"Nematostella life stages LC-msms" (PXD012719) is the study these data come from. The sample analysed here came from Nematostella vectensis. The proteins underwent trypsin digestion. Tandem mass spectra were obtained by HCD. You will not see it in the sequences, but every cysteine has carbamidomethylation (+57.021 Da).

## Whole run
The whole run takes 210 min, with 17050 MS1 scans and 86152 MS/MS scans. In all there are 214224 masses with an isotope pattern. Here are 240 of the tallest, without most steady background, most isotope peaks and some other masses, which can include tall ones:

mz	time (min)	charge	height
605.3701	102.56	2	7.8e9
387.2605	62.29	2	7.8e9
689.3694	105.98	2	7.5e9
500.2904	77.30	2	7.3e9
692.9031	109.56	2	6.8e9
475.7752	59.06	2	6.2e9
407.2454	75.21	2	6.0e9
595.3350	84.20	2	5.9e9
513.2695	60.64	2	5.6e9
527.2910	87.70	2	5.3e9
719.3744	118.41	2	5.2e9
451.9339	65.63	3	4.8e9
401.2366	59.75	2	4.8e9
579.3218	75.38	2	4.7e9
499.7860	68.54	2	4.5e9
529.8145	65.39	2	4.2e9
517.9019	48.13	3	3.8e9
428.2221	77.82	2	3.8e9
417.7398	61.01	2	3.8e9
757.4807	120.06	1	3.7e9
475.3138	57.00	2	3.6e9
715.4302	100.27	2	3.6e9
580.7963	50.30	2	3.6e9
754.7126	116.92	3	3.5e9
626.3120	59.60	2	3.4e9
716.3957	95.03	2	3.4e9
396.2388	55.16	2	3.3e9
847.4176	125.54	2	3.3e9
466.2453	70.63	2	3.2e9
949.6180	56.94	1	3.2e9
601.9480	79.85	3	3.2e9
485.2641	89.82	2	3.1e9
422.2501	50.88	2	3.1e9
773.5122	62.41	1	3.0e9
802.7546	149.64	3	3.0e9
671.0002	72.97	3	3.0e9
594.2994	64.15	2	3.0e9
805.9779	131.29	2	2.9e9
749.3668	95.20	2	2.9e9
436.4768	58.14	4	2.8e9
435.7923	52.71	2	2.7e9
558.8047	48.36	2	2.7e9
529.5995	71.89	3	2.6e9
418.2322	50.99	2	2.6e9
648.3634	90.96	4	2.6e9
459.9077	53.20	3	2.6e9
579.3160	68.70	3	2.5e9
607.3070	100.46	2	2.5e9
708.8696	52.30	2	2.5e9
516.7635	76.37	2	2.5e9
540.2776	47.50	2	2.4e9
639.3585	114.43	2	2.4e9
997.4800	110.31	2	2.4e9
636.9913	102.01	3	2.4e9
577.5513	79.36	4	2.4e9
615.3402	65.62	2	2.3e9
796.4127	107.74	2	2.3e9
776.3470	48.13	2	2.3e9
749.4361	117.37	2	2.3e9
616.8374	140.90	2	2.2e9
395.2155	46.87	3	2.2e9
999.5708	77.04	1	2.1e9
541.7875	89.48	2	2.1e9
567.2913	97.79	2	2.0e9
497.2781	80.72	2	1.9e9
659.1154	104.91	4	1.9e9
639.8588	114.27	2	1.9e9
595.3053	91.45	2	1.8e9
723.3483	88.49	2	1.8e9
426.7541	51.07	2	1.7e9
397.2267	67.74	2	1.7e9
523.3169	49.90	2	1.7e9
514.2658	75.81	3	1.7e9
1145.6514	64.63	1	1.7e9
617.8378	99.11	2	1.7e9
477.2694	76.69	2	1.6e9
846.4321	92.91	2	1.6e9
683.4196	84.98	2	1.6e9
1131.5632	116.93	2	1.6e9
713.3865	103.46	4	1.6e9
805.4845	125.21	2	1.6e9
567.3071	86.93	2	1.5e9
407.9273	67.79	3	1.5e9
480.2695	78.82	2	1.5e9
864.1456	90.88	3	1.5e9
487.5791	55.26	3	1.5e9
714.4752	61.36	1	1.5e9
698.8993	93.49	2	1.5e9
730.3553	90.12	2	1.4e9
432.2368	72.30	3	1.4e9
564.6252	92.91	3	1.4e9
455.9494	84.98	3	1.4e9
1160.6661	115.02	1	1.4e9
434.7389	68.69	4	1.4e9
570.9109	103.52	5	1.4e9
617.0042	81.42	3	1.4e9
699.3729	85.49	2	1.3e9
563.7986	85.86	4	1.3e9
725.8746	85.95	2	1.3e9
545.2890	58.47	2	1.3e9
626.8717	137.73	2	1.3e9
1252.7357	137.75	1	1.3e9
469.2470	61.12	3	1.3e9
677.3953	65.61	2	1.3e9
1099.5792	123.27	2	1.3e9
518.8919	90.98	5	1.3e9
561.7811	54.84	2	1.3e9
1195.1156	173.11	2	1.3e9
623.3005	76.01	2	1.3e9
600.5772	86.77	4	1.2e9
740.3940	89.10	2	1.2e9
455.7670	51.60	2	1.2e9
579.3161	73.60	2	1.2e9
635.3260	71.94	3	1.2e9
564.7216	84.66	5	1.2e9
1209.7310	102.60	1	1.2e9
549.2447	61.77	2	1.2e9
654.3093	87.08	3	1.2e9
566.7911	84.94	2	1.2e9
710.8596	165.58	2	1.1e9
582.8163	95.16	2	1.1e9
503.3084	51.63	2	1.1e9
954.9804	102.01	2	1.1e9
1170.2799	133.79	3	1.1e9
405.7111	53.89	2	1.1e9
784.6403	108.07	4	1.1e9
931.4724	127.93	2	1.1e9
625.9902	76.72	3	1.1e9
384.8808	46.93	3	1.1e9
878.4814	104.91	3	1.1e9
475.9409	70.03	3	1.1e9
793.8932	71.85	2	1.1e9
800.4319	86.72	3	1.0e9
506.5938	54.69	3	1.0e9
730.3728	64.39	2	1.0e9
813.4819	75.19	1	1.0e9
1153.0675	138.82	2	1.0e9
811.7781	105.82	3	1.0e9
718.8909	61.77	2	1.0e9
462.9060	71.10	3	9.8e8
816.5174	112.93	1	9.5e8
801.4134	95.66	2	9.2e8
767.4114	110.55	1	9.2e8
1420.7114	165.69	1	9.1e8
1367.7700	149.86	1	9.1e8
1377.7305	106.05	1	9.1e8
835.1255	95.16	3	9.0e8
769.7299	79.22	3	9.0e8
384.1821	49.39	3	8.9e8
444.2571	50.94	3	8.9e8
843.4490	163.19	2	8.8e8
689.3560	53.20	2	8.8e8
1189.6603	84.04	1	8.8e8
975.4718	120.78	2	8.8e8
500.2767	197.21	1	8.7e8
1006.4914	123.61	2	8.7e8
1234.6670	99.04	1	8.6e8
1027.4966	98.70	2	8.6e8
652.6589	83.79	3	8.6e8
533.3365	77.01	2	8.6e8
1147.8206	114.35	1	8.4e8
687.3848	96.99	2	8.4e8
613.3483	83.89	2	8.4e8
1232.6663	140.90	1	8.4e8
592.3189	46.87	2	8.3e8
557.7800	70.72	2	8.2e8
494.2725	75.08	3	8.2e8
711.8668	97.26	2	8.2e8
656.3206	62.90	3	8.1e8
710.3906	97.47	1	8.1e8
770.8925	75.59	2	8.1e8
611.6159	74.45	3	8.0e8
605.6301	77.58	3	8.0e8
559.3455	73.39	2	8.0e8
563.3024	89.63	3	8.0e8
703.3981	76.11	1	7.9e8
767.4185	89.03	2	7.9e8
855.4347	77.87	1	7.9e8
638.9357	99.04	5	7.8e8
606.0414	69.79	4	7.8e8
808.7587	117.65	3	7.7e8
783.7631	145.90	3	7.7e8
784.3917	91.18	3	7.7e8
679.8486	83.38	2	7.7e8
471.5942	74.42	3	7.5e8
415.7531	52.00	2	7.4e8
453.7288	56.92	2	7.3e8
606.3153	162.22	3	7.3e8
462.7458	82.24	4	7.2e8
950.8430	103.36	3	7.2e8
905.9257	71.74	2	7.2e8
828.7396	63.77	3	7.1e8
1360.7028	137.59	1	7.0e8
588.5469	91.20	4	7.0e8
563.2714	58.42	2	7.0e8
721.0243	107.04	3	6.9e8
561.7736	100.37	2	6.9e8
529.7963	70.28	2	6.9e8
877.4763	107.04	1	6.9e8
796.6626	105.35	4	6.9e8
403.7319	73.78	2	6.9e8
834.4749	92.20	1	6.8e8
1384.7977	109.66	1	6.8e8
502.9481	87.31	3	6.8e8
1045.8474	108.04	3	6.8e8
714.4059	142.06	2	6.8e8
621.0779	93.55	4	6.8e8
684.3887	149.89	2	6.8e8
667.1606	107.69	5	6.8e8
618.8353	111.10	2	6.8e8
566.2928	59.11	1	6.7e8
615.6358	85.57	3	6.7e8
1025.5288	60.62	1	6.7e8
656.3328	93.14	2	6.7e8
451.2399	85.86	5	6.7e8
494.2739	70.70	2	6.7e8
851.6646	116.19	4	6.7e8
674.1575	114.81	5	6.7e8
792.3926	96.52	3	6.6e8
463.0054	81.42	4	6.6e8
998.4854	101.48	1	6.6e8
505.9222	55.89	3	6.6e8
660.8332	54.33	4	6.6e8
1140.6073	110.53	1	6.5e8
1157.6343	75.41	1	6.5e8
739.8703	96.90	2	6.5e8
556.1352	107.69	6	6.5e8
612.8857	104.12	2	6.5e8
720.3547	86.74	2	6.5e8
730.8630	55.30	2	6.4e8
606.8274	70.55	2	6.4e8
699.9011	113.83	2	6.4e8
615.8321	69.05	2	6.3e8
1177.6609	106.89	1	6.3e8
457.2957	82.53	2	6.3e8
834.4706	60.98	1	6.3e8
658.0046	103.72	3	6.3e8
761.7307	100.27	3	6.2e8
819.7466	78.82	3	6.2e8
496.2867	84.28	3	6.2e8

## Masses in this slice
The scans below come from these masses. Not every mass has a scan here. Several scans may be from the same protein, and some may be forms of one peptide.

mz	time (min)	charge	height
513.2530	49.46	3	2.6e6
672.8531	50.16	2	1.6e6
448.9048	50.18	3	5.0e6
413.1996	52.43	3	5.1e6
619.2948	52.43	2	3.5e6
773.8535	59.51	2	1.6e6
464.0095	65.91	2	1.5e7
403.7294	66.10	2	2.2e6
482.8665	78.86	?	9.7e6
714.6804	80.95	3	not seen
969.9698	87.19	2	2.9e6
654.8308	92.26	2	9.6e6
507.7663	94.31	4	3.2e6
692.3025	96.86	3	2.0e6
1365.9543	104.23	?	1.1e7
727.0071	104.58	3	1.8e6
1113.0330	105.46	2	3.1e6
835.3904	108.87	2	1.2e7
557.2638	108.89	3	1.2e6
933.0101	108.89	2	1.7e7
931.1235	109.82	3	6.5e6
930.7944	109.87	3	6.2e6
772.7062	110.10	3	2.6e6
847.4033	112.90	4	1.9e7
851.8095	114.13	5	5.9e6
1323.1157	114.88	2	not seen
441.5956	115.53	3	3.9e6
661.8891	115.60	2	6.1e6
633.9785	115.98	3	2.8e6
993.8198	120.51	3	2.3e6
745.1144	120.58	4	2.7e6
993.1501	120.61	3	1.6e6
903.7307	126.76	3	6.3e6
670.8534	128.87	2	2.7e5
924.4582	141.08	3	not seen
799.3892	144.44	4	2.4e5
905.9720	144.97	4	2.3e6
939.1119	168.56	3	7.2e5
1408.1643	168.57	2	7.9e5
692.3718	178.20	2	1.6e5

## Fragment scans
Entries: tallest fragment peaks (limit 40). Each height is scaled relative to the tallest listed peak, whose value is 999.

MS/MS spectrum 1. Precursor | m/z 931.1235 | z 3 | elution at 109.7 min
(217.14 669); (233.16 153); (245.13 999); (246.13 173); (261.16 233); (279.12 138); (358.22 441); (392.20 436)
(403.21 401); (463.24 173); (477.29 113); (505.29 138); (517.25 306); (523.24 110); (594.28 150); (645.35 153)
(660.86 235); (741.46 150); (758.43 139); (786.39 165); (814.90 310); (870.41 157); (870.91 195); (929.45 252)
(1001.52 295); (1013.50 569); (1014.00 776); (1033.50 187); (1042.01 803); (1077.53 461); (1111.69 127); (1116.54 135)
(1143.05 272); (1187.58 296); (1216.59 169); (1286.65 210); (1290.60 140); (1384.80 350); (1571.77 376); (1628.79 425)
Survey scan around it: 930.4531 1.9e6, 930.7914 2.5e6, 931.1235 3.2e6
Explained peaks: 245.13 = b2+, 1042.01 = y20++, 1014.00 = y19++ isotope, 217.14 = a2+, 1013.50 = y19++, 1077.53 = y21++, 358.22 = b3+, 392.20 = internal MLF, 1628.79 = y15+, 403.21 = y3+, 1571.77 = y14+, 814.90 = y15++, 517.25 = y4+, 1187.58 = y10+, 1001.52 = y8+, 1143.05 = y22++, 929.45 = y17++, 261.16 = internal LF, 1286.65 = y11+, 870.91 = y16-NH3++ isotope, 463.24 = internal LFMA, 1216.59 = y23++, 786.39 = y14++, 870.41 = y16-NH3++, 233.16 = internal LF-CO, 645.35 = y5+, 758.43 = y6+, 505.29 = b4+, 279.12 = internal FM, 1116.54 = y9+, 477.29 = a4+, 523.24 = internal MLFM
Candidates:
- IMLFMAGPATQGPGMVADNELKNPMR with an M+2 precursor | firm, 99%
Source protein: Protein transport protein SEC23 (NEMVEDRAFT_v1g187740, A7SB00)

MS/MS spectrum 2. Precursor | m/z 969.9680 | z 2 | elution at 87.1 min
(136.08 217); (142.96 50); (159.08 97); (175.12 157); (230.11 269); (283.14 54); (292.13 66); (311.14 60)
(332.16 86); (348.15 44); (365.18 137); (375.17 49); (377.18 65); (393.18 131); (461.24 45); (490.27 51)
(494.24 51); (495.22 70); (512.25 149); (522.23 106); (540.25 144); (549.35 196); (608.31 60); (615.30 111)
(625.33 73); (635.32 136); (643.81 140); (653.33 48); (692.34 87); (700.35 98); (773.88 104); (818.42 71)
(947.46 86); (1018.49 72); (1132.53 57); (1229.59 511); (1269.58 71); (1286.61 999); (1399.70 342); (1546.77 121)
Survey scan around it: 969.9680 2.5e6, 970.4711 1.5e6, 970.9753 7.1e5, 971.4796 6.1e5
Explained peaks: no ion series assigned
Candidates: unidentified

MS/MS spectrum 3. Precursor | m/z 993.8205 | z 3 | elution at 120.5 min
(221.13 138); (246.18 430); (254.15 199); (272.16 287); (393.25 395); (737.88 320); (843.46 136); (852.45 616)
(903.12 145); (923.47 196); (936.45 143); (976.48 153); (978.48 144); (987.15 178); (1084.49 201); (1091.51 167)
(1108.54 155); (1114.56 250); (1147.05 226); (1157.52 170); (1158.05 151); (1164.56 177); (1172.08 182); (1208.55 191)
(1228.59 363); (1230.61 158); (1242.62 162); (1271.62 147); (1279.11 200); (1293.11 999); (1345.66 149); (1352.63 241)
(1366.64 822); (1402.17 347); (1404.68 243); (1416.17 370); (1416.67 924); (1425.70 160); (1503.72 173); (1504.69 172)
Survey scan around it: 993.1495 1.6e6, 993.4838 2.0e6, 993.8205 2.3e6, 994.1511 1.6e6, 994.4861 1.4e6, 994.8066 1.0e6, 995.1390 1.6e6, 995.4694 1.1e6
Explained peaks: 1293.11 = b21++, 1416.67 = b23++ isotope, 1366.64 = b22++, 246.18 = y2+, 393.25 = y3+, 1416.17 = b23++, 1228.59 = b20++, 737.88 = y11++, 272.16 = b3+, 1114.56 = y17++, 1147.05 = b19++, 254.15 = b3-H2O+, 1172.08 = y18++, 987.15 = prec-H2O+++, 1503.72 = b13+, 1271.62 = y20-NH3++, 936.45 = y22+++
Candidates:
- GLTFTDDLERPEEQRFNMLYEFVK with an M+2 precursor | good, 90%
Source protein: Eukaryotic translation initiation factor 5 (NEMVEDRAFT_v1g99103, A7RZU8)

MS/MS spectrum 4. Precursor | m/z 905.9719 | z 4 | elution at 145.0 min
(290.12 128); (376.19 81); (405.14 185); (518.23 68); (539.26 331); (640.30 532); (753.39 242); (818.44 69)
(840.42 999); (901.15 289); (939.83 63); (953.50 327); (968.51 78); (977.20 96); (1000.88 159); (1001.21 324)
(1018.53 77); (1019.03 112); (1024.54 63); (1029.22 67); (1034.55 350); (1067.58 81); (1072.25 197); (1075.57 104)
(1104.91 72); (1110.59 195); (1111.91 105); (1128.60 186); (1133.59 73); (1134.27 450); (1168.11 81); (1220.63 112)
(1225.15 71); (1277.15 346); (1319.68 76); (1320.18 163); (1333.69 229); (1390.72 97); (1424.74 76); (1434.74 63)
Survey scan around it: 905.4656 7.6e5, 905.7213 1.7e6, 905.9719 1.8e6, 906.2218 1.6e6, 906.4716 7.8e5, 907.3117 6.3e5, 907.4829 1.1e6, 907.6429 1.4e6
Explained peaks: 840.42 = y7+, 640.30 = y5+, 1134.27 = y29+++, 1034.55 = y26+++, 1277.15 = b22++, 539.26 = y4+, 953.50 = y8+, 1001.21 = y25+++ isotope, 901.15 = y22+++, 753.39 = y6+, 1333.69 = b23++, 1072.25 = y27+++, 1110.59 = y28+++, 405.14 = b4+, 1000.88 = y25+++, 290.12 = b3+, 977.20 = y24+++, 376.19 = y3+, 1424.74 = b25-H2O++, 518.23 = b5+
Candidates:
- SMADLTAIDVPSRPYRFEIIYNLLSLTYNSR with an M+2 precursor | good, 90%
Source protein: NADH dehydrogenase [ubiquinone] iron-sulfur protein 3, mitochondrial (NEMVEDRAFT_v1g25207, A7SGV0)

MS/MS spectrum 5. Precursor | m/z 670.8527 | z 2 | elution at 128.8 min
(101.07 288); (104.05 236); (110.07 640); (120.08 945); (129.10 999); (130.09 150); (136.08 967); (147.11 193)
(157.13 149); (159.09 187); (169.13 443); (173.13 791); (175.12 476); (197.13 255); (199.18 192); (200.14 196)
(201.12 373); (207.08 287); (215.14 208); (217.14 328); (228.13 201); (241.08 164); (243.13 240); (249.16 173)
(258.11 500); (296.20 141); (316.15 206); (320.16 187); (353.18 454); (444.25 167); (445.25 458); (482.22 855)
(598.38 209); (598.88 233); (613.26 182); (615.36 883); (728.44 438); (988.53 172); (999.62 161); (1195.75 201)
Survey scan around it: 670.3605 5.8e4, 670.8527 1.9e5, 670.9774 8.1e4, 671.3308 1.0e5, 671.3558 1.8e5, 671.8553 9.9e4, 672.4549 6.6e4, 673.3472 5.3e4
Explained peaks: 615.36 = y7+, 482.22 = b4+, 175.12 = y1+, 445.25 = y5+, 353.18 = b3+, 728.44 = y8+, 101.07 = immonium Q, 197.13 = a2+, 104.05 = immonium M, 228.13 = internal GLG, 613.26 = b5+, 988.53 = y10+
Candidates:
- (pyro)-QIQEMLGLGAAAR | firm, 99%
Source protein: Protein transport protein SEC23 (NEMVEDRAFT_v1g187740, A7SB00)

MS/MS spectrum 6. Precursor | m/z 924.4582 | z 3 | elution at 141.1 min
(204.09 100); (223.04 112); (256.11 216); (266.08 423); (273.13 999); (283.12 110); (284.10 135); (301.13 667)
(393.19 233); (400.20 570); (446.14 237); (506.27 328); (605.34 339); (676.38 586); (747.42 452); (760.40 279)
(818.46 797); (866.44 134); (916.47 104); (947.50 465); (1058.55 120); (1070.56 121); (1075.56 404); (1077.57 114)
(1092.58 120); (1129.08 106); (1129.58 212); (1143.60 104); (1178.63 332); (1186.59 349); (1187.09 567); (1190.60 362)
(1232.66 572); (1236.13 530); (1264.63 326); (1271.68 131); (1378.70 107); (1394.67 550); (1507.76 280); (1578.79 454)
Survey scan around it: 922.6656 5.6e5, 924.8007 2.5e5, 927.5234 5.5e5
Explained peaks: 273.13 = a2+, 818.46 = y8+, 301.13 = b2+, 676.38 = y6+, 400.20 = b3+, 1187.09 = y23++ isotope, 1394.67 = y13+, 1236.13 = y24++, 947.50 = y9+, 1578.79 = y15+, 747.42 = y7+, 1075.56 = y10+, 1190.60 = y11+, 1186.59 = y23++, 605.34 = y5+, 506.27 = y4+, 1264.63 = b12+, 1507.76 = y14+, 393.19 = y3+, 1129.58 = y22++ isotope, 284.10 = b2-NH3+, 1058.55 = y10-NH3+, 283.12 = b2-H2O+, 1129.08 = y22++
Candidates:
- NWVDASNVGHIALGFDQEAAAVLMSR | firm, 99%
Source protein: Protein transport protein SEC23 (NEMVEDRAFT_v1g187740, A7SB00)

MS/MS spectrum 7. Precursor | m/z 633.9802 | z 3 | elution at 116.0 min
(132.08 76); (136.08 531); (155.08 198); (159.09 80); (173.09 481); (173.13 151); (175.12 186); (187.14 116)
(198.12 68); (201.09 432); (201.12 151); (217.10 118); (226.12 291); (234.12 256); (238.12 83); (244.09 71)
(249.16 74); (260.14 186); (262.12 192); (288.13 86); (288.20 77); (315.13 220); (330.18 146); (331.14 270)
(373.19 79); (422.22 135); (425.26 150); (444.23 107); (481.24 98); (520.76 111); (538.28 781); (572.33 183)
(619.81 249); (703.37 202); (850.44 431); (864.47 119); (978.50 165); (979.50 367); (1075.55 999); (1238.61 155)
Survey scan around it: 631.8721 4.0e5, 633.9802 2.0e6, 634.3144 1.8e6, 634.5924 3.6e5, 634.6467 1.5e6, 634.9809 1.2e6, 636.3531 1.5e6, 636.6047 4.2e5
Explained peaks: 1075.55 = y8+, 538.28 = y8++, 136.08 = immonium Y, 173.09 = a2+, 201.09 = b2+, 850.44 = y6+, 226.12 = internal PQ, 234.12 = internal NF-CO, 619.81 = y9++, 315.13 = b3+, 703.37 = y5+, 262.12 = internal NF, 175.12 = y1+, 572.33 = y4+, 978.50 = y7+, 1238.61 = y9+, 201.12 = internal SL, 173.13 = internal SL-CO, 425.26 = y3+, 481.24 = y7-NH3++, 373.19 = internal PQF, 288.20 = y2+, 244.09 = internal EN, 198.12 = internal PQ-CO
Candidates:
- AENFSLYPQFMFHLR | firm, 99%
Source protein: Protein transport protein SEC23 (NEMVEDRAFT_v1g187740, A7SB00)

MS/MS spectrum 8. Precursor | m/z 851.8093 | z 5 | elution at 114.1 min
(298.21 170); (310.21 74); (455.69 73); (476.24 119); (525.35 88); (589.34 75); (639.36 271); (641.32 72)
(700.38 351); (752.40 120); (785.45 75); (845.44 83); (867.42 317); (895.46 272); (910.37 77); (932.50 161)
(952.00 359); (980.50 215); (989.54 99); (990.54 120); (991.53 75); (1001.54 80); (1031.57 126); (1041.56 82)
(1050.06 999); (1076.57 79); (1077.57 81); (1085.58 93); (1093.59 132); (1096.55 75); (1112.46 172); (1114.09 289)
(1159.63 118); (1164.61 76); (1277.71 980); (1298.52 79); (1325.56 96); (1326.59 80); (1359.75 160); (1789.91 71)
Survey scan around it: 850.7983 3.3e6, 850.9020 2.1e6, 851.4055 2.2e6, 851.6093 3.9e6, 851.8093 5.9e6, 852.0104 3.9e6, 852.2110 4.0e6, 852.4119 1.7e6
Explained peaks: 1050.06 = y18++, 952.00 = y16++, 700.38 = y18+++, 1114.09 = y20++, 895.46 = y15++, 932.50 = y7+, 1359.75 = y11+, 1031.57 = y8+, 1159.63 = y9+, 1325.56 = b12+, 1085.58 = y19++, 525.35 = y4+, 1041.56 = y18-NH3++, 1001.54 = y17++, 1076.57 = y19-H2O++, 1164.61 = y21++, 310.21 = internal PVL, 641.32 = internal PVLTDD, 1789.91 = y15+
Candidates:
- VNPSQTHNNMMAWGQDNTGAPVLTDDVSLQVFMEHLKK with an M+2 precursor | tentative, 60%
- VNPSQTHNNMMAWGQDN(deam)TGAPVLTDDVSLQVFMEHLKK with an M+1 precursor | speculative, 20%
- something else | speculative, 20%
Source protein: Protein transport protein SEC23 (NEMVEDRAFT_v1g187740, A7SB00), if the peptide is right

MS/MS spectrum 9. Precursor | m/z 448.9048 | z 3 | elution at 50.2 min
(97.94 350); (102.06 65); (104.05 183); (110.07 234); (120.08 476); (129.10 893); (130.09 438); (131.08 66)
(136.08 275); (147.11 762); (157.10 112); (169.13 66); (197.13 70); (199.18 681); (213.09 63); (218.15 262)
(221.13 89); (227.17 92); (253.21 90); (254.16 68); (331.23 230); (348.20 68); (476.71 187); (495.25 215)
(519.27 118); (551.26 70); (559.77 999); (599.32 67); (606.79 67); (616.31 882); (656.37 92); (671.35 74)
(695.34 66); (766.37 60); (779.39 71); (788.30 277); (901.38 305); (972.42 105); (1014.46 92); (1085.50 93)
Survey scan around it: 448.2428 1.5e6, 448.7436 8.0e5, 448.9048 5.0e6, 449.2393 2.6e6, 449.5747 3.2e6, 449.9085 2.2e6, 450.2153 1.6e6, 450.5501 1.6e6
Explained peaks: 559.77 = y9++, 129.10 = y1-H2O+, 616.31 = y10++, 147.11 = y1+, 199.18 = a2+, 130.09 = y1-NH3+, 218.15 = y2+, 331.23 = y3+, 495.25 = y8++, 227.17 = b2+, 551.26 = y9-NH3++, 102.06 = immonium E
Candidates:
- IIEEREEDLAK | firm, 99%
Source protein: EF-hand domain-containing protein (NEMVEDRAFT_v1g153193, A8DV03)

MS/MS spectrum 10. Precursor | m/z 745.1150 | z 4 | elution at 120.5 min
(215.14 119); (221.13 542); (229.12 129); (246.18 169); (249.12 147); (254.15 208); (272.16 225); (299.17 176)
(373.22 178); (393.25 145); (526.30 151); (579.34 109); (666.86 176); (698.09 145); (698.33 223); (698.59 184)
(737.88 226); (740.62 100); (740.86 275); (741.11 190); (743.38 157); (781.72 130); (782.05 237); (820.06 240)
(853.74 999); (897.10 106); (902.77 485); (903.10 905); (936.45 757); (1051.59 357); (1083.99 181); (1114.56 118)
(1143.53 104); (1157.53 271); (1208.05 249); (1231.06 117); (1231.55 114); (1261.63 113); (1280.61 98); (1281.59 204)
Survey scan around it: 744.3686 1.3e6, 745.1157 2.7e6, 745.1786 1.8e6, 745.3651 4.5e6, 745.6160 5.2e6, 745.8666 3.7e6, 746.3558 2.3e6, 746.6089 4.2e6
Explained peaks: 853.74 = y20+++, 903.10 = y21+++ isotope, 936.45 = y22+++, 221.13 = internal TF-CO, 902.77 = y21+++, 740.86 = prec-NH3++++, 820.06 = y19+++, 737.88 = y11++, 272.16 = b3+, 254.15 = b3-H2O+, 741.11 = prec-NH3++++ isotope, 246.18 = y2+, 743.38 = y17+++, 249.12 = internal TF, 393.25 = y3+, 781.72 = y18+++, 229.12 = internal DL, 215.14 = internal LT, 1114.56 = y17++, 740.62 = prec-H2O++++
Candidates:
- GLTFTDDLERPEEQRFNMLYEFVK | good, 90%
Source protein: Eukaryotic translation initiation factor 5 (NEMVEDRAFT_v1g99103, A7RZU8)

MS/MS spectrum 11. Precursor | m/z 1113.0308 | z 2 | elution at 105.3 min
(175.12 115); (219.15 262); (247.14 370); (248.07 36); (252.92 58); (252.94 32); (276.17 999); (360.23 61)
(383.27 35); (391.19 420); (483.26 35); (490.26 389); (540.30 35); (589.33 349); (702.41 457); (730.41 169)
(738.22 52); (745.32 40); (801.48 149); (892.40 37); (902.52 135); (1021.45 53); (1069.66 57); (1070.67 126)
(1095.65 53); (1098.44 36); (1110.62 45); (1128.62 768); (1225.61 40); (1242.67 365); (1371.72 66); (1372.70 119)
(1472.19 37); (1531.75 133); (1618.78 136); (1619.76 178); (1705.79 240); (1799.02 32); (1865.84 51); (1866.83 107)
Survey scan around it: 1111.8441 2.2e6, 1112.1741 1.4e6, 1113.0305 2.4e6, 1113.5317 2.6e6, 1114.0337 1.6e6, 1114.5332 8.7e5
Explained peaks: 276.17 = y2+, 1128.62 = y10+, 702.41 = y6+, 391.19 = y3+, 490.26 = y4+, 247.14 = b2+, 1242.67 = y11+, 589.33 = y5+, 219.15 = a2+, 801.48 = y7+, 1618.78 = y14+, 902.52 = y8+, 1531.75 = y13+, 175.12 = y1+, 1866.83 = y16+ isotope, 1371.72 = y12+, 360.23 = b3+, 1865.84 = y16+, 1110.62 = y10-H2O+, 248.07 = internal CS, 540.30 = internal PETVL
Candidates:
- FVLCSSCENPETVLVVDTR | firm, 99%
Source protein: Eukaryotic translation initiation factor 5 (NEMVEDRAFT_v1g99103, A7RZU8)

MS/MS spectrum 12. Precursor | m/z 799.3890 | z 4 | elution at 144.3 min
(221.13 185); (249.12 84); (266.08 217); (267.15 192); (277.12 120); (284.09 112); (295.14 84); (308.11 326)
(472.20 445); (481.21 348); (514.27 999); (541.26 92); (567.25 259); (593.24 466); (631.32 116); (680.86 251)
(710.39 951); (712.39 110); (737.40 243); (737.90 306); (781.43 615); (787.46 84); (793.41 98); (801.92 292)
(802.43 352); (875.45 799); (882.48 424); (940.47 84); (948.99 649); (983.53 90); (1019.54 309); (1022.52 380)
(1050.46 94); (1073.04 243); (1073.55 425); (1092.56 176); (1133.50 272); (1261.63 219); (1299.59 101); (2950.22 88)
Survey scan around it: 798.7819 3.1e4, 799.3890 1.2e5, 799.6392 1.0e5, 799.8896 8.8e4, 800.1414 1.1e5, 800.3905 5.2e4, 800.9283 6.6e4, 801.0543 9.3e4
Explained peaks: 514.27 = y5+, 710.39 = y7+, 875.45 = y16++, 948.99 = y17++, 781.43 = y8+, 593.24 = b5+, 1073.55 = y19++ isotope, 882.48 = y9+, 1022.52 = y18++, 802.43 = y15++ isotope, 481.21 = internal NQHT, 308.11 = b2+, 1019.54 = y10+, 737.90 = y14++ isotope, 801.92 = y15++, 1133.50 = b11-H2O+, 680.86 = y13++, 1073.04 = y19++, 737.40 = y14++, 1261.63 = y12+, 267.15 = internal FF-CO, 277.12 = internal FE, 631.32 = y12++, 793.41 = y15-NH3++, 1050.46 = b10+, 295.14 = internal FF, 249.12 = y5-NH3++, 940.47 = y17-NH3++
Candidates:
- FCGLDPSTTATFFFEIVNQHTAPVPQGGR | firm, 99%
Source protein: Protein transport protein SEC23 (NEMVEDRAFT_v1g187740, A7SB00)

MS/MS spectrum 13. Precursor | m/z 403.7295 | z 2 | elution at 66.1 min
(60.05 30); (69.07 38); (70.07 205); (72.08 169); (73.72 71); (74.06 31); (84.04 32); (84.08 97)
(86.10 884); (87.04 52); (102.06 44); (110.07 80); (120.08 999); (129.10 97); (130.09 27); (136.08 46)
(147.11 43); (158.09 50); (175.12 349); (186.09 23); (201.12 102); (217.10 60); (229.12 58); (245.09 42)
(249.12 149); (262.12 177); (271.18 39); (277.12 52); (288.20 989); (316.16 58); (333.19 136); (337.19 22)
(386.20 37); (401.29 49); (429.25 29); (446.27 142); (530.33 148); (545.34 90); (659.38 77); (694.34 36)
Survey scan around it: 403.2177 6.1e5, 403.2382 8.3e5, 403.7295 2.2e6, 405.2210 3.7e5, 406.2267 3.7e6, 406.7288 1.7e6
Explained peaks: 120.08 = immonium F, 86.10 = immonium L/I, 175.12 = y1+, 262.12 = b2+, 72.08 = immonium V, 446.27 = y4+, 333.19 = y3+, 545.34 = y5+, 659.38 = y6+, 316.16 = y3-NH3+, 158.09 = y1-NH3+, 245.09 = b2-NH3+, 74.06 = immonium T, 429.25 = y4-NH3+
Candidates:
- FNVLTGR | firm, 99%
Source protein: Uncharacterized protein (NEMVEDRAFT_v1g208073, A7S7Q0)

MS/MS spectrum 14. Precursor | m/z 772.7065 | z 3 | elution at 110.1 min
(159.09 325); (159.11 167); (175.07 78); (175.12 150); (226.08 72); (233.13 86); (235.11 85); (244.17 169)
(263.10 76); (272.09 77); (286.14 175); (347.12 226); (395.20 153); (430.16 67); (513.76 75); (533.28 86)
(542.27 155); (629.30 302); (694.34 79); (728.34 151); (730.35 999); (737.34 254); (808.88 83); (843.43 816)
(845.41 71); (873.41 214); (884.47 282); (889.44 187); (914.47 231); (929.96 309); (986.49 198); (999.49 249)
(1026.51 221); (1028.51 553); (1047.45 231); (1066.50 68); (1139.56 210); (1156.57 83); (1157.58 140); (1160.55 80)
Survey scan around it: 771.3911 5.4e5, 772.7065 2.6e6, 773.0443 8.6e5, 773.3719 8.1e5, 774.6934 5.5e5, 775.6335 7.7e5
Explained peaks: 730.35 = y6+, 843.43 = y7+, 1028.51 = y9+, 629.30 = y5+, 737.34 = b14++, 914.47 = y8+, 1047.45 = b10+, 347.12 = b4+, 542.27 = y4+, 395.20 = y3+, 728.34 = b14-H2O++, 175.12 = y1+, 235.11 = internal SF, 1156.57 = y10+, 175.07 = a2+, 272.09 = b3-H2O+, 430.16 = b5-H2O+
Candidates:
- DSSGTIDKNELQNALTSFGYR | firm, 99%
Source protein: EF-hand domain-containing protein (NEMVEDRAFT_v1g236562, A7RRG9)

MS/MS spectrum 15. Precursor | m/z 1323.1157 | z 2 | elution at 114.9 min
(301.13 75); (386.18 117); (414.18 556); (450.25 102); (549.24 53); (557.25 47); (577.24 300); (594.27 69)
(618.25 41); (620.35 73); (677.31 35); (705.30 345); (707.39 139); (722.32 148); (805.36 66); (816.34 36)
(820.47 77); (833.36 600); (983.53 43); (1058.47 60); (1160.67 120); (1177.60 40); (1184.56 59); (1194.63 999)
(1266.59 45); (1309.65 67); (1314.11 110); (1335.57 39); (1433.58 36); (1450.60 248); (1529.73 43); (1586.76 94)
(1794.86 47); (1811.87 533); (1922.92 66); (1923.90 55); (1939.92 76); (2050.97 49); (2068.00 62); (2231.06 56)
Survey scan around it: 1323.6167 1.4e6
Explained peaks: 1194.63 = y10+, 1811.87 = y16+, 707.39 = y6+, 1314.11 = prec-H2O++, 450.25 = y3+, 1586.76 = y14+, 820.47 = y7+, 1939.92 = y17+, 301.13 = internal YH, 620.35 = y5+, 1309.65 = y11+, 2068.00 = y18+, 1184.56 = y20++, 2231.06 = y19+, 2050.97 = y18-NH3+, 1794.86 = y16-NH3+, 557.25 = internal HYQQ, 983.53 = y8+, 1529.73 = y13+, 618.25 = internal PQGGYD, 1177.60 = y10-NH3+, 1433.58 = b12-H2O+, 816.34 = b6-H2O+
Candidates:
- (carb)-AYHYQQPQGGYDPNYLSGIFQR | good, 85%
- something else | speculative, 15%
Source protein: EF-hand domain-containing protein (NEMVEDRAFT_v1g236562, A7RRG9)

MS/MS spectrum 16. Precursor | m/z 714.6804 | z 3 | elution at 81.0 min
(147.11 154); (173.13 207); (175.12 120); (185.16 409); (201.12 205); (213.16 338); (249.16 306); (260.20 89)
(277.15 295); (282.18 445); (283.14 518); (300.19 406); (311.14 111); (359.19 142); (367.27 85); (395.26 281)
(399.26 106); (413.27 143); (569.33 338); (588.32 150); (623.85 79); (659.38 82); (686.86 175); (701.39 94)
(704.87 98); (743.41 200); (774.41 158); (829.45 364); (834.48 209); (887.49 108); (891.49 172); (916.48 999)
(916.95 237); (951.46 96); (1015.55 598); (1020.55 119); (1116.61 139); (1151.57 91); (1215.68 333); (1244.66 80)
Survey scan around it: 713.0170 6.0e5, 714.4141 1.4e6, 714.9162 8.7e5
Explained peaks: 1015.55 = y8+, 283.14 = a2+, 743.41 = y13++, 686.86 = y12++, 774.41 = y6+, 1116.61 = y9+, 175.12 = y1+, 311.14 = b2+, 887.49 = y7+, 659.38 = y5+, 1244.66 = y10+
Candidates:
- YFGCELGAQTQIDLKNER | firm, 99%
Source protein: Eukaryotic translation initiation factor 5 (NEMVEDRAFT_v1g99103, A7RZU8)

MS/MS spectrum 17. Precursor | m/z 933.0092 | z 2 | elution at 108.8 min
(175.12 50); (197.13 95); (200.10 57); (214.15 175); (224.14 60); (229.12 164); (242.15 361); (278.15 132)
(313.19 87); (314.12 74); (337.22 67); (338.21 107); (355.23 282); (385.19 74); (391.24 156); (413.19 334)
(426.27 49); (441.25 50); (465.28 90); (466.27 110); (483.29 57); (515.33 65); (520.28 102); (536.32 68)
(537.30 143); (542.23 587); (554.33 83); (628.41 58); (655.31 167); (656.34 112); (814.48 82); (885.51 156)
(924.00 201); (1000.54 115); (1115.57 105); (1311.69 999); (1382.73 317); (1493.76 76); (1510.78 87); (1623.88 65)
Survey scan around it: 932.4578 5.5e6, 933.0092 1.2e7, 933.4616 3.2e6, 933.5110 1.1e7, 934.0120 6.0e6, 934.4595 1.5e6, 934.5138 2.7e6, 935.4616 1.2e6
Explained peaks: 1311.69 = y12+, 242.15 = b2+, 1382.73 = y13+, 355.23 = b3+, 924.00 = prec-H2O++, 214.15 = a2+, 885.51 = y8+, 537.30 = b5-NH3+, 1000.54 = y9+, 656.34 = y12++, 466.27 = b4-NH3+, 338.21 = b3-NH3+, 1115.57 = y10+, 197.13 = internal PV, 465.28 = b4-H2O+, 313.19 = internal LQA, 1510.78 = y14+, 554.33 = b5+, 814.48 = y7+, 1493.76 = y14-NH3+, 536.32 = b5-H2O+, 337.22 = b3-H2O+, 1623.88 = y15+, 515.33 = y4+, 224.14 = b2-H2O+, 628.41 = y5+, 200.10 = internal QA, 483.29 = b4+, 175.12 = y1+, 426.27 = internal LLQA
Candidates:
- QLLQAPVDDAGEILQVR | firm, 99%
Source protein: Protein transport protein SEC23 (NEMVEDRAFT_v1g187740, A7SB00)

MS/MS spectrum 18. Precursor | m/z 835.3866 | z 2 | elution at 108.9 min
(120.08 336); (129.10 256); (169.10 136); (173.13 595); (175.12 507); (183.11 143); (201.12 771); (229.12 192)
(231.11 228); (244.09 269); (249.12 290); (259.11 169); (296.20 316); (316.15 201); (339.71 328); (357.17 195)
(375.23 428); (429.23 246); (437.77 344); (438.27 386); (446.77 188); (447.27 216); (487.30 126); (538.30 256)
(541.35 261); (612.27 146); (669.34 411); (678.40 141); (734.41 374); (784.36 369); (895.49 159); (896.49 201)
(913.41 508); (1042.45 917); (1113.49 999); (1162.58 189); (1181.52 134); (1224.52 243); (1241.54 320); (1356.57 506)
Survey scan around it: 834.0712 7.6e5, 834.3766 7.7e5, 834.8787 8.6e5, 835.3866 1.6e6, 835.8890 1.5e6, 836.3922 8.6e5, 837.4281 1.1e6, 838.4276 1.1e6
Explained peaks: 1113.49 = y9+, 1042.45 = y8+, 201.12 = b2+, 173.13 = a2+, 913.41 = y7+, 175.12 = y1+, 1356.57 = y11+, 375.23 = y3+, 669.34 = y5+, 784.36 = y6+, 1241.54 = y10+, 296.20 = b3-H2O+, 244.09 = internal DQ, 538.30 = y4+, 429.23 = b4+, 1224.52 = y10-NH3+, 316.15 = internal SLD, 229.12 = internal LD, 612.27 = y10-H2O++, 183.11 = b2-H2O+
Candidates:
- LSLDQAEEDMYSLR | firm, 99%
Source protein: EF-hand domain-containing protein (NEMVEDRAFT_v1g153193, A8DV03)

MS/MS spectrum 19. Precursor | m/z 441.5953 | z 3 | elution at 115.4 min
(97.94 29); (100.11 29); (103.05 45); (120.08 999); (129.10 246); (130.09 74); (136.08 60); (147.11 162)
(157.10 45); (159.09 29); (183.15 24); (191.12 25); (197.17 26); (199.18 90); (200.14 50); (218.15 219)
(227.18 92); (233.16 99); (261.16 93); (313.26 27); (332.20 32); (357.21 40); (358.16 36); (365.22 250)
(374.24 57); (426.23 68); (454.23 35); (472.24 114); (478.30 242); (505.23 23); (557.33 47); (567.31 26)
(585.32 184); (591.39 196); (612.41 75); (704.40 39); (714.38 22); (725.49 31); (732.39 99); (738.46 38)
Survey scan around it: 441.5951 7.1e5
Explained peaks: 120.08 = immonium F, 365.22 = y3+, 129.10 = y1-H2O+, 478.30 = y4+, 218.15 = y2+, 591.39 = y5+, 585.32 = b5+, 147.11 = y1+, 472.24 = b4+, 732.39 = b6+, 233.16 = internal LF-CO, 261.16 = internal LF, 227.18 = internal LL, 199.18 = internal LL-CO, 130.09 = y1-NH3+, 374.24 = internal LFL, 200.14 = y2-H2O+, 557.33 = a5+, 357.21 = b3+, 704.40 = a6+, 738.46 = y6+, 358.16 = internal EDL, 454.23 = b4-H2O+, 332.20 = internal LFA, 567.31 = b5-H2O+, 505.23 = internal EDLF, 714.38 = b6-H2O+
Candidates:
- KVEDLFLLFAK | firm, 99%
Source protein: EF-hand domain-containing protein (NEMVEDRAFT_v1g153193, A8DV03)

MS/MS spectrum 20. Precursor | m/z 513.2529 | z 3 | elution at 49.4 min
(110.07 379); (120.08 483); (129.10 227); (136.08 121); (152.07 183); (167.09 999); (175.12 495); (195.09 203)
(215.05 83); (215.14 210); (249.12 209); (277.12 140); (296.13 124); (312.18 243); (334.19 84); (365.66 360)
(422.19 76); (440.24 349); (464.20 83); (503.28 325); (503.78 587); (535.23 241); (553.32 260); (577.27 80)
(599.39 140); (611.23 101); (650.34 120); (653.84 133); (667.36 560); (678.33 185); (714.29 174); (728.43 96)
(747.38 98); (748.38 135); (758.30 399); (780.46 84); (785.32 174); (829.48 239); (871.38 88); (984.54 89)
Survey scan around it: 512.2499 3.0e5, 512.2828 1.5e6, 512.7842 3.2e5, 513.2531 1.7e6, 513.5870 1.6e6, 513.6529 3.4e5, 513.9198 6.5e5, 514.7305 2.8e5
Explained peaks: 167.09 = internal GH-CO, 667.36 = y5+, 175.12 = y1+, 120.08 = immonium F, 758.30 = b7+, 110.07 = immonium H, 440.24 = y3+, 553.32 = y4+, 312.18 = y2+, 195.09 = internal GH, 653.84 = y11++, 650.34 = y5-NH3+, 611.23 = b6+, 984.54 = y8+, 871.38 = b8+, 780.46 = y6+, 334.19 = y5++
Candidates:
- ACGHQGFINLQHR | firm, 99%
Source protein: Eukaryotic translation initiation factor 5 (NEMVEDRAFT_v1g99103, A7RZU8)

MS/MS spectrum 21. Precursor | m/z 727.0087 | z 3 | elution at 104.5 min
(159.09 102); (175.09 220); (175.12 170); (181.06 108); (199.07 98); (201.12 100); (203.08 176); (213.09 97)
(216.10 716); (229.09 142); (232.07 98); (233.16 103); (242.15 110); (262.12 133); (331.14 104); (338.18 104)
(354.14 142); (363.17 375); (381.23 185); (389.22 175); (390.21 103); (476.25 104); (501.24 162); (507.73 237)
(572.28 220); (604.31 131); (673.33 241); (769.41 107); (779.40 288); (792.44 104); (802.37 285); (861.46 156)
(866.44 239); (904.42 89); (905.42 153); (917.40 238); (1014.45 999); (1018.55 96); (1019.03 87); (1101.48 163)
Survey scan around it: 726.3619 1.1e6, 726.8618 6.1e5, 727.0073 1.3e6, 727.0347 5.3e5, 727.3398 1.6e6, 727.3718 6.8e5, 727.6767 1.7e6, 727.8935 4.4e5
Explained peaks: 1014.45 = y8+, 216.10 = b2+, 363.17 = b3+, 802.37 = y6+, 673.33 = y5+, 917.40 = y7+, 507.73 = y8++, 572.28 = y4+, 389.22 = internal QFL, 175.12 = y1+, 1101.48 = y9+, 501.24 = y3+, 229.09 = internal NN, 262.12 = internal FN, 604.31 = b5+, 242.15 = internal LQ, 338.18 = y2+, 476.25 = b4+, 199.07 = b2-NH3+, 213.09 = internal PD
Candidates:
- SQFLQVFNNSPDETAYYR | firm, 99%
Source protein: Protein transport protein SEC23 (NEMVEDRAFT_v1g187740, A7SB00)

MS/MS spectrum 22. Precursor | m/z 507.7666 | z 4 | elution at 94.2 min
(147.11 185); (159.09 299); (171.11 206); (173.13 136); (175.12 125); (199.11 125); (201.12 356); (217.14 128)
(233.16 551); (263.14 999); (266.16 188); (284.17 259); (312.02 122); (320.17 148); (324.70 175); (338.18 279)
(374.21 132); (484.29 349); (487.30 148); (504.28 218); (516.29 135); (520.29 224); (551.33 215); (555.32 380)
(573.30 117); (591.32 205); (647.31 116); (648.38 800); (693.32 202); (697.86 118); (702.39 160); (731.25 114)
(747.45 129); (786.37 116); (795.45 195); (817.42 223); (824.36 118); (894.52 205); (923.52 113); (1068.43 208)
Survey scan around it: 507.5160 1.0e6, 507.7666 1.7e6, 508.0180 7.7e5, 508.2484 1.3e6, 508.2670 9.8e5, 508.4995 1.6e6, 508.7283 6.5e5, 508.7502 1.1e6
Explained peaks: 648.38 = y5+, 159.09 = immonium W, 504.28 = b4+, 551.33 = y4+, 591.32 = b5+, 795.45 = y6+, 147.11 = y1+, 324.70 = y5++, 573.30 = b5-H2O+
Candidates:
- KFDISPTWEQFPTFRK with an M+1 precursor | good, 90%
Source protein: NADH dehydrogenase [ubiquinone] iron-sulfur protein 3, mitochondrial (NEMVEDRAFT_v1g25207, A7SGV0)

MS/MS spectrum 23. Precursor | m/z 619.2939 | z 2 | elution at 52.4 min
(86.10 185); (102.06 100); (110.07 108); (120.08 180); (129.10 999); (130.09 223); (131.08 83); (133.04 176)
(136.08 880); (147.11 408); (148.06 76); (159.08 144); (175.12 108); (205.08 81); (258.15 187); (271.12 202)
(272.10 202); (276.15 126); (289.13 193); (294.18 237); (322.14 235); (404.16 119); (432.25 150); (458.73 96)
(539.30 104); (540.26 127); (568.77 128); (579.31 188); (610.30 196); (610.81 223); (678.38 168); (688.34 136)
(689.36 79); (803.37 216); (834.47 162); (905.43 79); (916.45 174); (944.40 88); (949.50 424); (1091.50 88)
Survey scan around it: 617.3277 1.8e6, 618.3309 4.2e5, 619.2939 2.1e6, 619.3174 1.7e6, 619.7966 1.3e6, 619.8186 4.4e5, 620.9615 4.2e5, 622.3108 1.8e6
Explained peaks: 129.10 = y1-H2O+, 136.08 = immonium Y, 147.11 = y1+, 294.18 = y2+, 322.14 = b3+, 130.09 = y1-NH3+, 803.37 = y6+, 86.10 = immonium L/I, 120.08 = immonium F, 916.45 = y7+, 159.08 = b2+, 688.34 = y5+, 568.77 = y9++, 540.26 = y8++, 110.07 = immonium H, 102.06 = immonium E, 458.73 = y7++, 1091.50 = b9+, 944.40 = b8+, 131.08 = a2+
Candidates:
- TGYLDHQEFK | firm, 99%
Source protein: EF-hand domain-containing protein (NEMVEDRAFT_v1g153193, A8DV03)

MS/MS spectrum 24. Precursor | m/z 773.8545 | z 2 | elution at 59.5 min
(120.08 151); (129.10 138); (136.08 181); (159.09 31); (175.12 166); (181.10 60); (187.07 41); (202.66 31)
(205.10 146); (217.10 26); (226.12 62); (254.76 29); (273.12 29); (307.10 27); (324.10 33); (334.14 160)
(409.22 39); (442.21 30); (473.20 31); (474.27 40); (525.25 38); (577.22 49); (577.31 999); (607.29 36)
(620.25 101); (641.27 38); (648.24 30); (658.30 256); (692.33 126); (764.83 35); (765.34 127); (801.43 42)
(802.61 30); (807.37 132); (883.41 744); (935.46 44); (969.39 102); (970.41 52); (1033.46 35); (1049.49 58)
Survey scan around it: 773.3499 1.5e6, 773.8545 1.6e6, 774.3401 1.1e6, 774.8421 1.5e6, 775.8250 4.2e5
Explained peaks: 577.31 = y5+, 136.08 = immonium Y, 175.12 = y1+, 334.14 = b3+, 120.08 = immonium F, 205.10 = b2+, 807.37 = y7+, 692.33 = y6+, 969.39 = b8+, 1049.49 = y9+, 935.46 = y8+, 187.07 = internal GE, 409.22 = y3+, 525.25 = y9++, 764.83 = prec-NH3++, 473.20 = internal NKDD
Candidates:
- FGEYNKDDPASFR with an M+1 precursor | firm, 99%
Source protein: Protein transport protein SEC23 (NEMVEDRAFT_v1g187740, A7SB00)

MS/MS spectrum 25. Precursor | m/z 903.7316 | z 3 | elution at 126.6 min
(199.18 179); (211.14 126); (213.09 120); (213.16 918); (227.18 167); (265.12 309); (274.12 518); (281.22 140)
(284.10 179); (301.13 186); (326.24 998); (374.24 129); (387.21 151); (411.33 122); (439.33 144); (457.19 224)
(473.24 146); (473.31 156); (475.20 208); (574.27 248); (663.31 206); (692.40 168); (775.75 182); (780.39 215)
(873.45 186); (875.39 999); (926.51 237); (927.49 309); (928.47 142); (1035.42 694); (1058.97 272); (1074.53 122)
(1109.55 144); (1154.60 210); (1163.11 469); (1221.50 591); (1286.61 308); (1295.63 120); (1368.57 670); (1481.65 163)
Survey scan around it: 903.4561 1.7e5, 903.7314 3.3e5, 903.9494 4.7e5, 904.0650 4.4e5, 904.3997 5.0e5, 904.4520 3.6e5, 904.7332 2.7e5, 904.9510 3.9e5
Explained peaks: 265.12 = a2+, 1286.61 = y11+, 1058.97 = y18++, 780.39 = y7+, 1074.53 = y9+
Candidates:
- EYWNPLFDDENPDFFGADDFKK | tentative, 60%
- something else | tentative, 40%
Source protein: EF-hand domain-containing protein (NEMVEDRAFT_v1g98857, A7RZI2), if the peptide is right
Likely interfering peptide: LVLIFWCPDNCEIK, charge 2, m/z 903.95; its peaks: 213.16 = b2+, 326.24 = b3+, 439.33 = b4+, 663.31 = y5+, 875.39 = y7+, 1035.42 = y8+, 1221.50 = y9+, 1368.57 = y10+, 1481.65 = y11+

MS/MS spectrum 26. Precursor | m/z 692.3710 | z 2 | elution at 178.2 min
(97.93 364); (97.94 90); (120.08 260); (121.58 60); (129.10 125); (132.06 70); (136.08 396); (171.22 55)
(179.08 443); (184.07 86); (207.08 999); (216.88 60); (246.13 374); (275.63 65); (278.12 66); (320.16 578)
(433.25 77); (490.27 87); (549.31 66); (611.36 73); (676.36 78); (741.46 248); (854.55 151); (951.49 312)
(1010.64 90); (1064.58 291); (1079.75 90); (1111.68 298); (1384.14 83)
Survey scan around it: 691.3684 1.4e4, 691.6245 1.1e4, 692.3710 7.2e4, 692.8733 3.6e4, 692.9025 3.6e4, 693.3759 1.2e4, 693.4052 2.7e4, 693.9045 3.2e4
Explained peaks: 207.08 = b1+, 320.16 = b2+, 179.08 = a1+, 136.08 = immonium Y, 951.49 = y9+, 1064.58 = y10+, 120.08 = immonium F, 129.10 = y1-H2O+, 490.27 = b4+, 676.36 = y6+, 433.25 = b3+
Candidates:
- (carb)-YLLGAFEMLVGK | tentative, 40%
- something else | tentative, 60%
Source protein: Eukaryotic translation initiation factor 5 (NEMVEDRAFT_v1g99103, A7RZU8), if the peptide is right

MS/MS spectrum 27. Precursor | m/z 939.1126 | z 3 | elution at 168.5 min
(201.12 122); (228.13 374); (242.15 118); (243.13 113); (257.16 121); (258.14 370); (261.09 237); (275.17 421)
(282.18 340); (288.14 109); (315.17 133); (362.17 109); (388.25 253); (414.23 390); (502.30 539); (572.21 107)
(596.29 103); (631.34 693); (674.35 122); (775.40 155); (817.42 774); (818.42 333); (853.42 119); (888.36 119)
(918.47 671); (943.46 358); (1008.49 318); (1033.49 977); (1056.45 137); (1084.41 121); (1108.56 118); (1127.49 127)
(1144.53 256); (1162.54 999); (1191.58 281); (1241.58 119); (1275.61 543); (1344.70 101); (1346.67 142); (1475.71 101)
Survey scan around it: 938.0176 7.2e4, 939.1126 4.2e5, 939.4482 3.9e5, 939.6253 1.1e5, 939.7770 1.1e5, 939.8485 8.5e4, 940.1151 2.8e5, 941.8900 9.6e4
Explained peaks: 1162.54 = y9+, 1033.49 = y8+, 817.42 = y6+, 631.34 = y5+, 918.47 = y7+, 1275.61 = y10+, 502.30 = y4+, 275.17 = y2+, 414.23 = b4+, 228.13 = internal IN, 258.14 = y2-NH3+, 943.46 = b8-H2O+, 282.18 = b3-H2O+, 1191.58 = b10-H2O+, 1144.53 = y9-H2O+, 388.25 = y3+, 261.09 = internal ME, 775.40 = b7+, 1346.67 = y11+, 315.17 = internal SIN, 201.12 = internal SI, 674.35 = b6+, 257.16 = y2-H2O+, 1108.56 = b9+, 242.15 = internal LQ, 243.13 = internal LE, 288.14 = internal TW, 362.17 = internal PYT, 1475.71 = y12+
Candidates:
- VSINPYTWFTMEALEDTWENLQK | firm, 99%
Source protein: EF-hand domain-containing protein (NEMVEDRAFT_v1g153193, A8DV03)

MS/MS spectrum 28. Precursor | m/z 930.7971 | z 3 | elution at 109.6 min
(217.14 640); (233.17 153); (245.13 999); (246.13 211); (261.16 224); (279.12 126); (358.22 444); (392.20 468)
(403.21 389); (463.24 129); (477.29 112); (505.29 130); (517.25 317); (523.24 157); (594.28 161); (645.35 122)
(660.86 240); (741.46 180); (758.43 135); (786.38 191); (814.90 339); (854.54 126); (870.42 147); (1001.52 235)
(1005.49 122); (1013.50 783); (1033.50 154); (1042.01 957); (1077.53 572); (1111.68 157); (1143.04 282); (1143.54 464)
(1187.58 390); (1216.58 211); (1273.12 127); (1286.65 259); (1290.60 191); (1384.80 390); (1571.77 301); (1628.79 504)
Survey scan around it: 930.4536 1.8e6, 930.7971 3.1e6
Explained peaks: 245.13 = b2+, 1042.01 = y20++, 1013.50 = y19++, 217.14 = a2+, 1077.53 = y21++, 1628.79 = y15+, 392.20 = internal MLF, 1143.54 = y22++ isotope, 358.22 = b3+, 1187.58 = y10+, 403.21 = y3+, 814.90 = y15++, 517.25 = y4+, 1571.77 = y14+, 1143.04 = y22++, 1286.65 = y11+, 1001.52 = y8+, 261.16 = internal LF, 1216.58 = y23++, 786.38 = y14++, 523.24 = internal MLFM, 1033.50 = y20-NH3++, 233.17 = internal LF-CO, 870.42 = y16-NH3++, 758.43 = y6+, 505.29 = b4+, 463.24 = internal LFMA, 1273.12 = y24++, 279.12 = internal FM, 645.35 = y5+, 477.29 = a4+
Candidates:
- IMLFMAGPATQGPGMVADNELKNPMR with an M+1 precursor | firm, 99%
Source protein: Protein transport protein SEC23 (NEMVEDRAFT_v1g187740, A7SB00)

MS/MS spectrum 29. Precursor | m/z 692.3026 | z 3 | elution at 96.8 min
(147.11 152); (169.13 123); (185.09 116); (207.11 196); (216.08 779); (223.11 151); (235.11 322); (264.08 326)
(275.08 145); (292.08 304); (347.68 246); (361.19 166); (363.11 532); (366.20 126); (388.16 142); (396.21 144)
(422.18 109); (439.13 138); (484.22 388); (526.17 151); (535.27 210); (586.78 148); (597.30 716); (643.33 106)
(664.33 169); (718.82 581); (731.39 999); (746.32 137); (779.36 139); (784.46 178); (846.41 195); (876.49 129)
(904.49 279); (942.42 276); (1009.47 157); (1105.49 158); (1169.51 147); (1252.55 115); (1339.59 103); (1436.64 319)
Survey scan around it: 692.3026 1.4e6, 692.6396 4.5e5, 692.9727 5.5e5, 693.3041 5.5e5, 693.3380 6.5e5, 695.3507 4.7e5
Explained peaks: 718.82 = y11++, 363.11 = b3+, 264.08 = a2+, 1436.64 = y11+, 292.08 = b2+, 942.42 = y7+, 664.33 = y5+, 1105.49 = y8+, 147.11 = y1+, 526.17 = b4+, 779.36 = y6+, 1252.55 = y9+, 1339.59 = y10+
Candidates:
- CMAYIPSFYYDMKEEK | firm, 99%
Source protein: BPTI/Kunitz inhibitor domain-containing protein (NEMVEDRAFT_v1g102600, A7S322)

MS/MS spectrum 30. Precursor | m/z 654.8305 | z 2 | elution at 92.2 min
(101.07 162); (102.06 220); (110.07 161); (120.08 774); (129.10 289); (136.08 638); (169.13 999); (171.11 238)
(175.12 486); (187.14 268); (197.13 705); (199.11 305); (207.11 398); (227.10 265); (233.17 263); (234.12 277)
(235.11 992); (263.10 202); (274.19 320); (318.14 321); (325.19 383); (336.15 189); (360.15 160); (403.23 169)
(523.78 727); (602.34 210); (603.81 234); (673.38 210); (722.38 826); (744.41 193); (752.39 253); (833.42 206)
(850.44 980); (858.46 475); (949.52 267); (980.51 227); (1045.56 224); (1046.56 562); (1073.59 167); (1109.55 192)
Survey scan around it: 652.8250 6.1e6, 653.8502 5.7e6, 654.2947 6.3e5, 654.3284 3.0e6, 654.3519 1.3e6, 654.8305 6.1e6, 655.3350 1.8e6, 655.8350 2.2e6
Explained peaks: 169.13 = internal PV-CO, 235.11 = a2+, 850.44 = y7+, 722.38 = y6+, 120.08 = immonium F, 523.78 = y9++, 197.13 = internal PV, 136.08 = immonium Y, 1046.56 = y9+, 175.12 = y1+, 325.19 = internal PVQ, 274.19 = y2+, 949.52 = y8+, 102.06 = immonium E, 833.42 = y7-NH3+, 263.10 = b2+, 403.23 = y3+, 101.07 = immonium Q, 360.15 = b3+
Candidates:
- DFPVQGYVEVR | firm, 99%
Source protein: NADH dehydrogenase [ubiquinone] iron-sulfur protein 3, mitochondrial (NEMVEDRAFT_v1g25207, A7SGV0)

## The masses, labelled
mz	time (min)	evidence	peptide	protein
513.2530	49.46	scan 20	ACGHQGFINLQHR	Eukaryotic translation initiation factor 5 (A7RZU8)
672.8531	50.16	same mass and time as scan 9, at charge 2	IIEEREEDLAK	EF-hand domain-containing protein (A8DV03)
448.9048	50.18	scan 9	IIEEREEDLAK	EF-hand domain-containing protein (A8DV03)
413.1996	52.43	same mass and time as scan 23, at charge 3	TGYLDHQEFK	EF-hand domain-containing protein (A8DV03)
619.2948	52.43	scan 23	TGYLDHQEFK	EF-hand domain-containing protein (A8DV03)
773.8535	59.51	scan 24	FGEYNKDDPASFR with an M+1 precursor	Protein transport protein SEC23 (A7SB00)
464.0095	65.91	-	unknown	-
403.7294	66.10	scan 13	FNVLTGR	Uncharacterized protein (A7S7Q0)
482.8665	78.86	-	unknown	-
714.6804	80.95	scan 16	YFGCELGAQTQIDLKNER	Eukaryotic translation initiation factor 5 (A7RZU8)
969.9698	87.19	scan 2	unknown	-
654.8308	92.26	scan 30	DFPVQGYVEVR	NADH dehydrogenase [ubiquinone] iron-sulfur protein 3, mitochondrial (A7SGV0)
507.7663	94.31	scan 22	KFDISPTWEQFPTFRK with an M+1 precursor	NADH dehydrogenase [ubiquinone] iron-sulfur protein 3, mitochondrial (A7SGV0)
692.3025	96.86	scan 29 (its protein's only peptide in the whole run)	CMAYIPSFYYDMKEEK	BPTI/Kunitz inhibitor domain-containing protein (A7S322) (rests on one peptide)
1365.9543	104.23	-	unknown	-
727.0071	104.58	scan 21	SQFLQVFNNSPDETAYYR	Protein transport protein SEC23 (A7SB00)
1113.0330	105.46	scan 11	FVLCSSCENPETVLVVDTR	Eukaryotic translation initiation factor 5 (A7RZU8)
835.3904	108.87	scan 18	LSLDQAEEDMYSLR	EF-hand domain-containing protein (A8DV03)
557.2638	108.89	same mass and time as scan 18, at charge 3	LSLDQAEEDMYSLR	EF-hand domain-containing protein (A8DV03)
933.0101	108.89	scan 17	QLLQAPVDDAGEILQVR	Protein transport protein SEC23 (A7SB00)
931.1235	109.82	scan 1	IMLFMAGPATQGPGMVADNELKNPMR with an M+2 precursor	Protein transport protein SEC23 (A7SB00)
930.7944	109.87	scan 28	IMLFMAGPATQGPGMVADNELKNPMR with an M+1 precursor	Protein transport protein SEC23 (A7SB00)
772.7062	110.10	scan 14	DSSGTIDKNELQNALTSFGYR	EF-hand domain-containing protein (A7RRG9)
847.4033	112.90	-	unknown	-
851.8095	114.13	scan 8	VNPSQTHNNMMAWGQDNTGAPVLTDDVSLQVFMEHLKK with an M+2 precursor (uncertain)	Protein transport protein SEC23 (A7SB00), if the peptide is right
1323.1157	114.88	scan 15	(carb)-AYHYQQPQGGYDPNYLSGIFQR	EF-hand domain-containing protein (A7RRG9)
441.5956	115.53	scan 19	KVEDLFLLFAK	EF-hand domain-containing protein (A8DV03)
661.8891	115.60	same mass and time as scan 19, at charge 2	KVEDLFLLFAK	EF-hand domain-containing protein (A8DV03)
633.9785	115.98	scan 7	AENFSLYPQFMFHLR	Protein transport protein SEC23 (A7SB00)
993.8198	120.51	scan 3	GLTFTDDLERPEEQRFNMLYEFVK with an M+2 precursor	Eukaryotic translation initiation factor 5 (A7RZU8)
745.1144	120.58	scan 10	GLTFTDDLERPEEQRFNMLYEFVK	Eukaryotic translation initiation factor 5 (A7RZU8)
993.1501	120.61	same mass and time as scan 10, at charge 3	GLTFTDDLERPEEQRFNMLYEFVK	Eukaryotic translation initiation factor 5 (A7RZU8)
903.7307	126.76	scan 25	EYWNPLFDDENPDFFGADDFKK (uncertain)	EF-hand domain-containing protein (A7RZI2), if the peptide is right
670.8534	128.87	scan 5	(pyro)-QIQEMLGLGAAAR	Protein transport protein SEC23 (A7SB00)
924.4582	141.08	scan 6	NWVDASNVGHIALGFDQEAAAVLMSR	Protein transport protein SEC23 (A7SB00)
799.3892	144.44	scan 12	FCGLDPSTTATFFFEIVNQHTAPVPQGGR	Protein transport protein SEC23 (A7SB00)
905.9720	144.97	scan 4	SMADLTAIDVPSRPYRFEIIYNLLSLTYNSR with an M+2 precursor	NADH dehydrogenase [ubiquinone] iron-sulfur protein 3, mitochondrial (A7SGV0)
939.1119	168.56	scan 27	VSINPYTWFTMEALEDTWENLQK	EF-hand domain-containing protein (A8DV03)
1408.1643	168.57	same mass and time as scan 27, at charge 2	VSINPYTWFTMEALEDTWENLQK	EF-hand domain-containing protein (A8DV03)
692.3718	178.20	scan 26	(carb)-YLLGAFEMLVGK (only a guess)	Eukaryotic translation initiation factor 5 (A7RZU8), if the peptide is right

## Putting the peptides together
- Scans 1, 5, 6, 7, 12, 17, 21, 24 and 28: 8 peptides of Protein transport protein SEC23 (NEMVEDRAFT_v1g187740, A7SB00). These scans cover residues 200-212, 290-315, 452-480, 506-531, 560-572, 574-588, 590-607 and 686-702 of its 769 residues. Scan 8 may belong here too.
- Scans 3, 10, 11, 16 and 20: 4 peptides of Eukaryotic translation initiation factor 5 (NEMVEDRAFT_v1g99103, A7RZU8). These scans cover residues 57-74, 97-115, 125-137 and 229-252 of its 439 residues. Scan 26 may belong here too.
- Scans 4, 22 and 30: 3 peptides of NADH dehydrogenase [ubiquinone] iron-sulfur protein 3, mitochondrial (NEMVEDRAFT_v1g25207, A7SGV0). These scans cover residues 53-83, 144-154 and 175-190 of its 193 residues.
- Scans 9, 18, 19, 23 and 27: 5 peptides of EF-hand domain-containing protein (NEMVEDRAFT_v1g153193, A8DV03). These scans cover residues 15-25, 65-78, 89-122 and 267-276 of its 401 residues.
- Scans 14 and 15: 2 peptides of EF-hand domain-containing protein (NEMVEDRAFT_v1g236562, A7RRG9). These scans cover residues 2-23 and 94-114 of its 181 residues.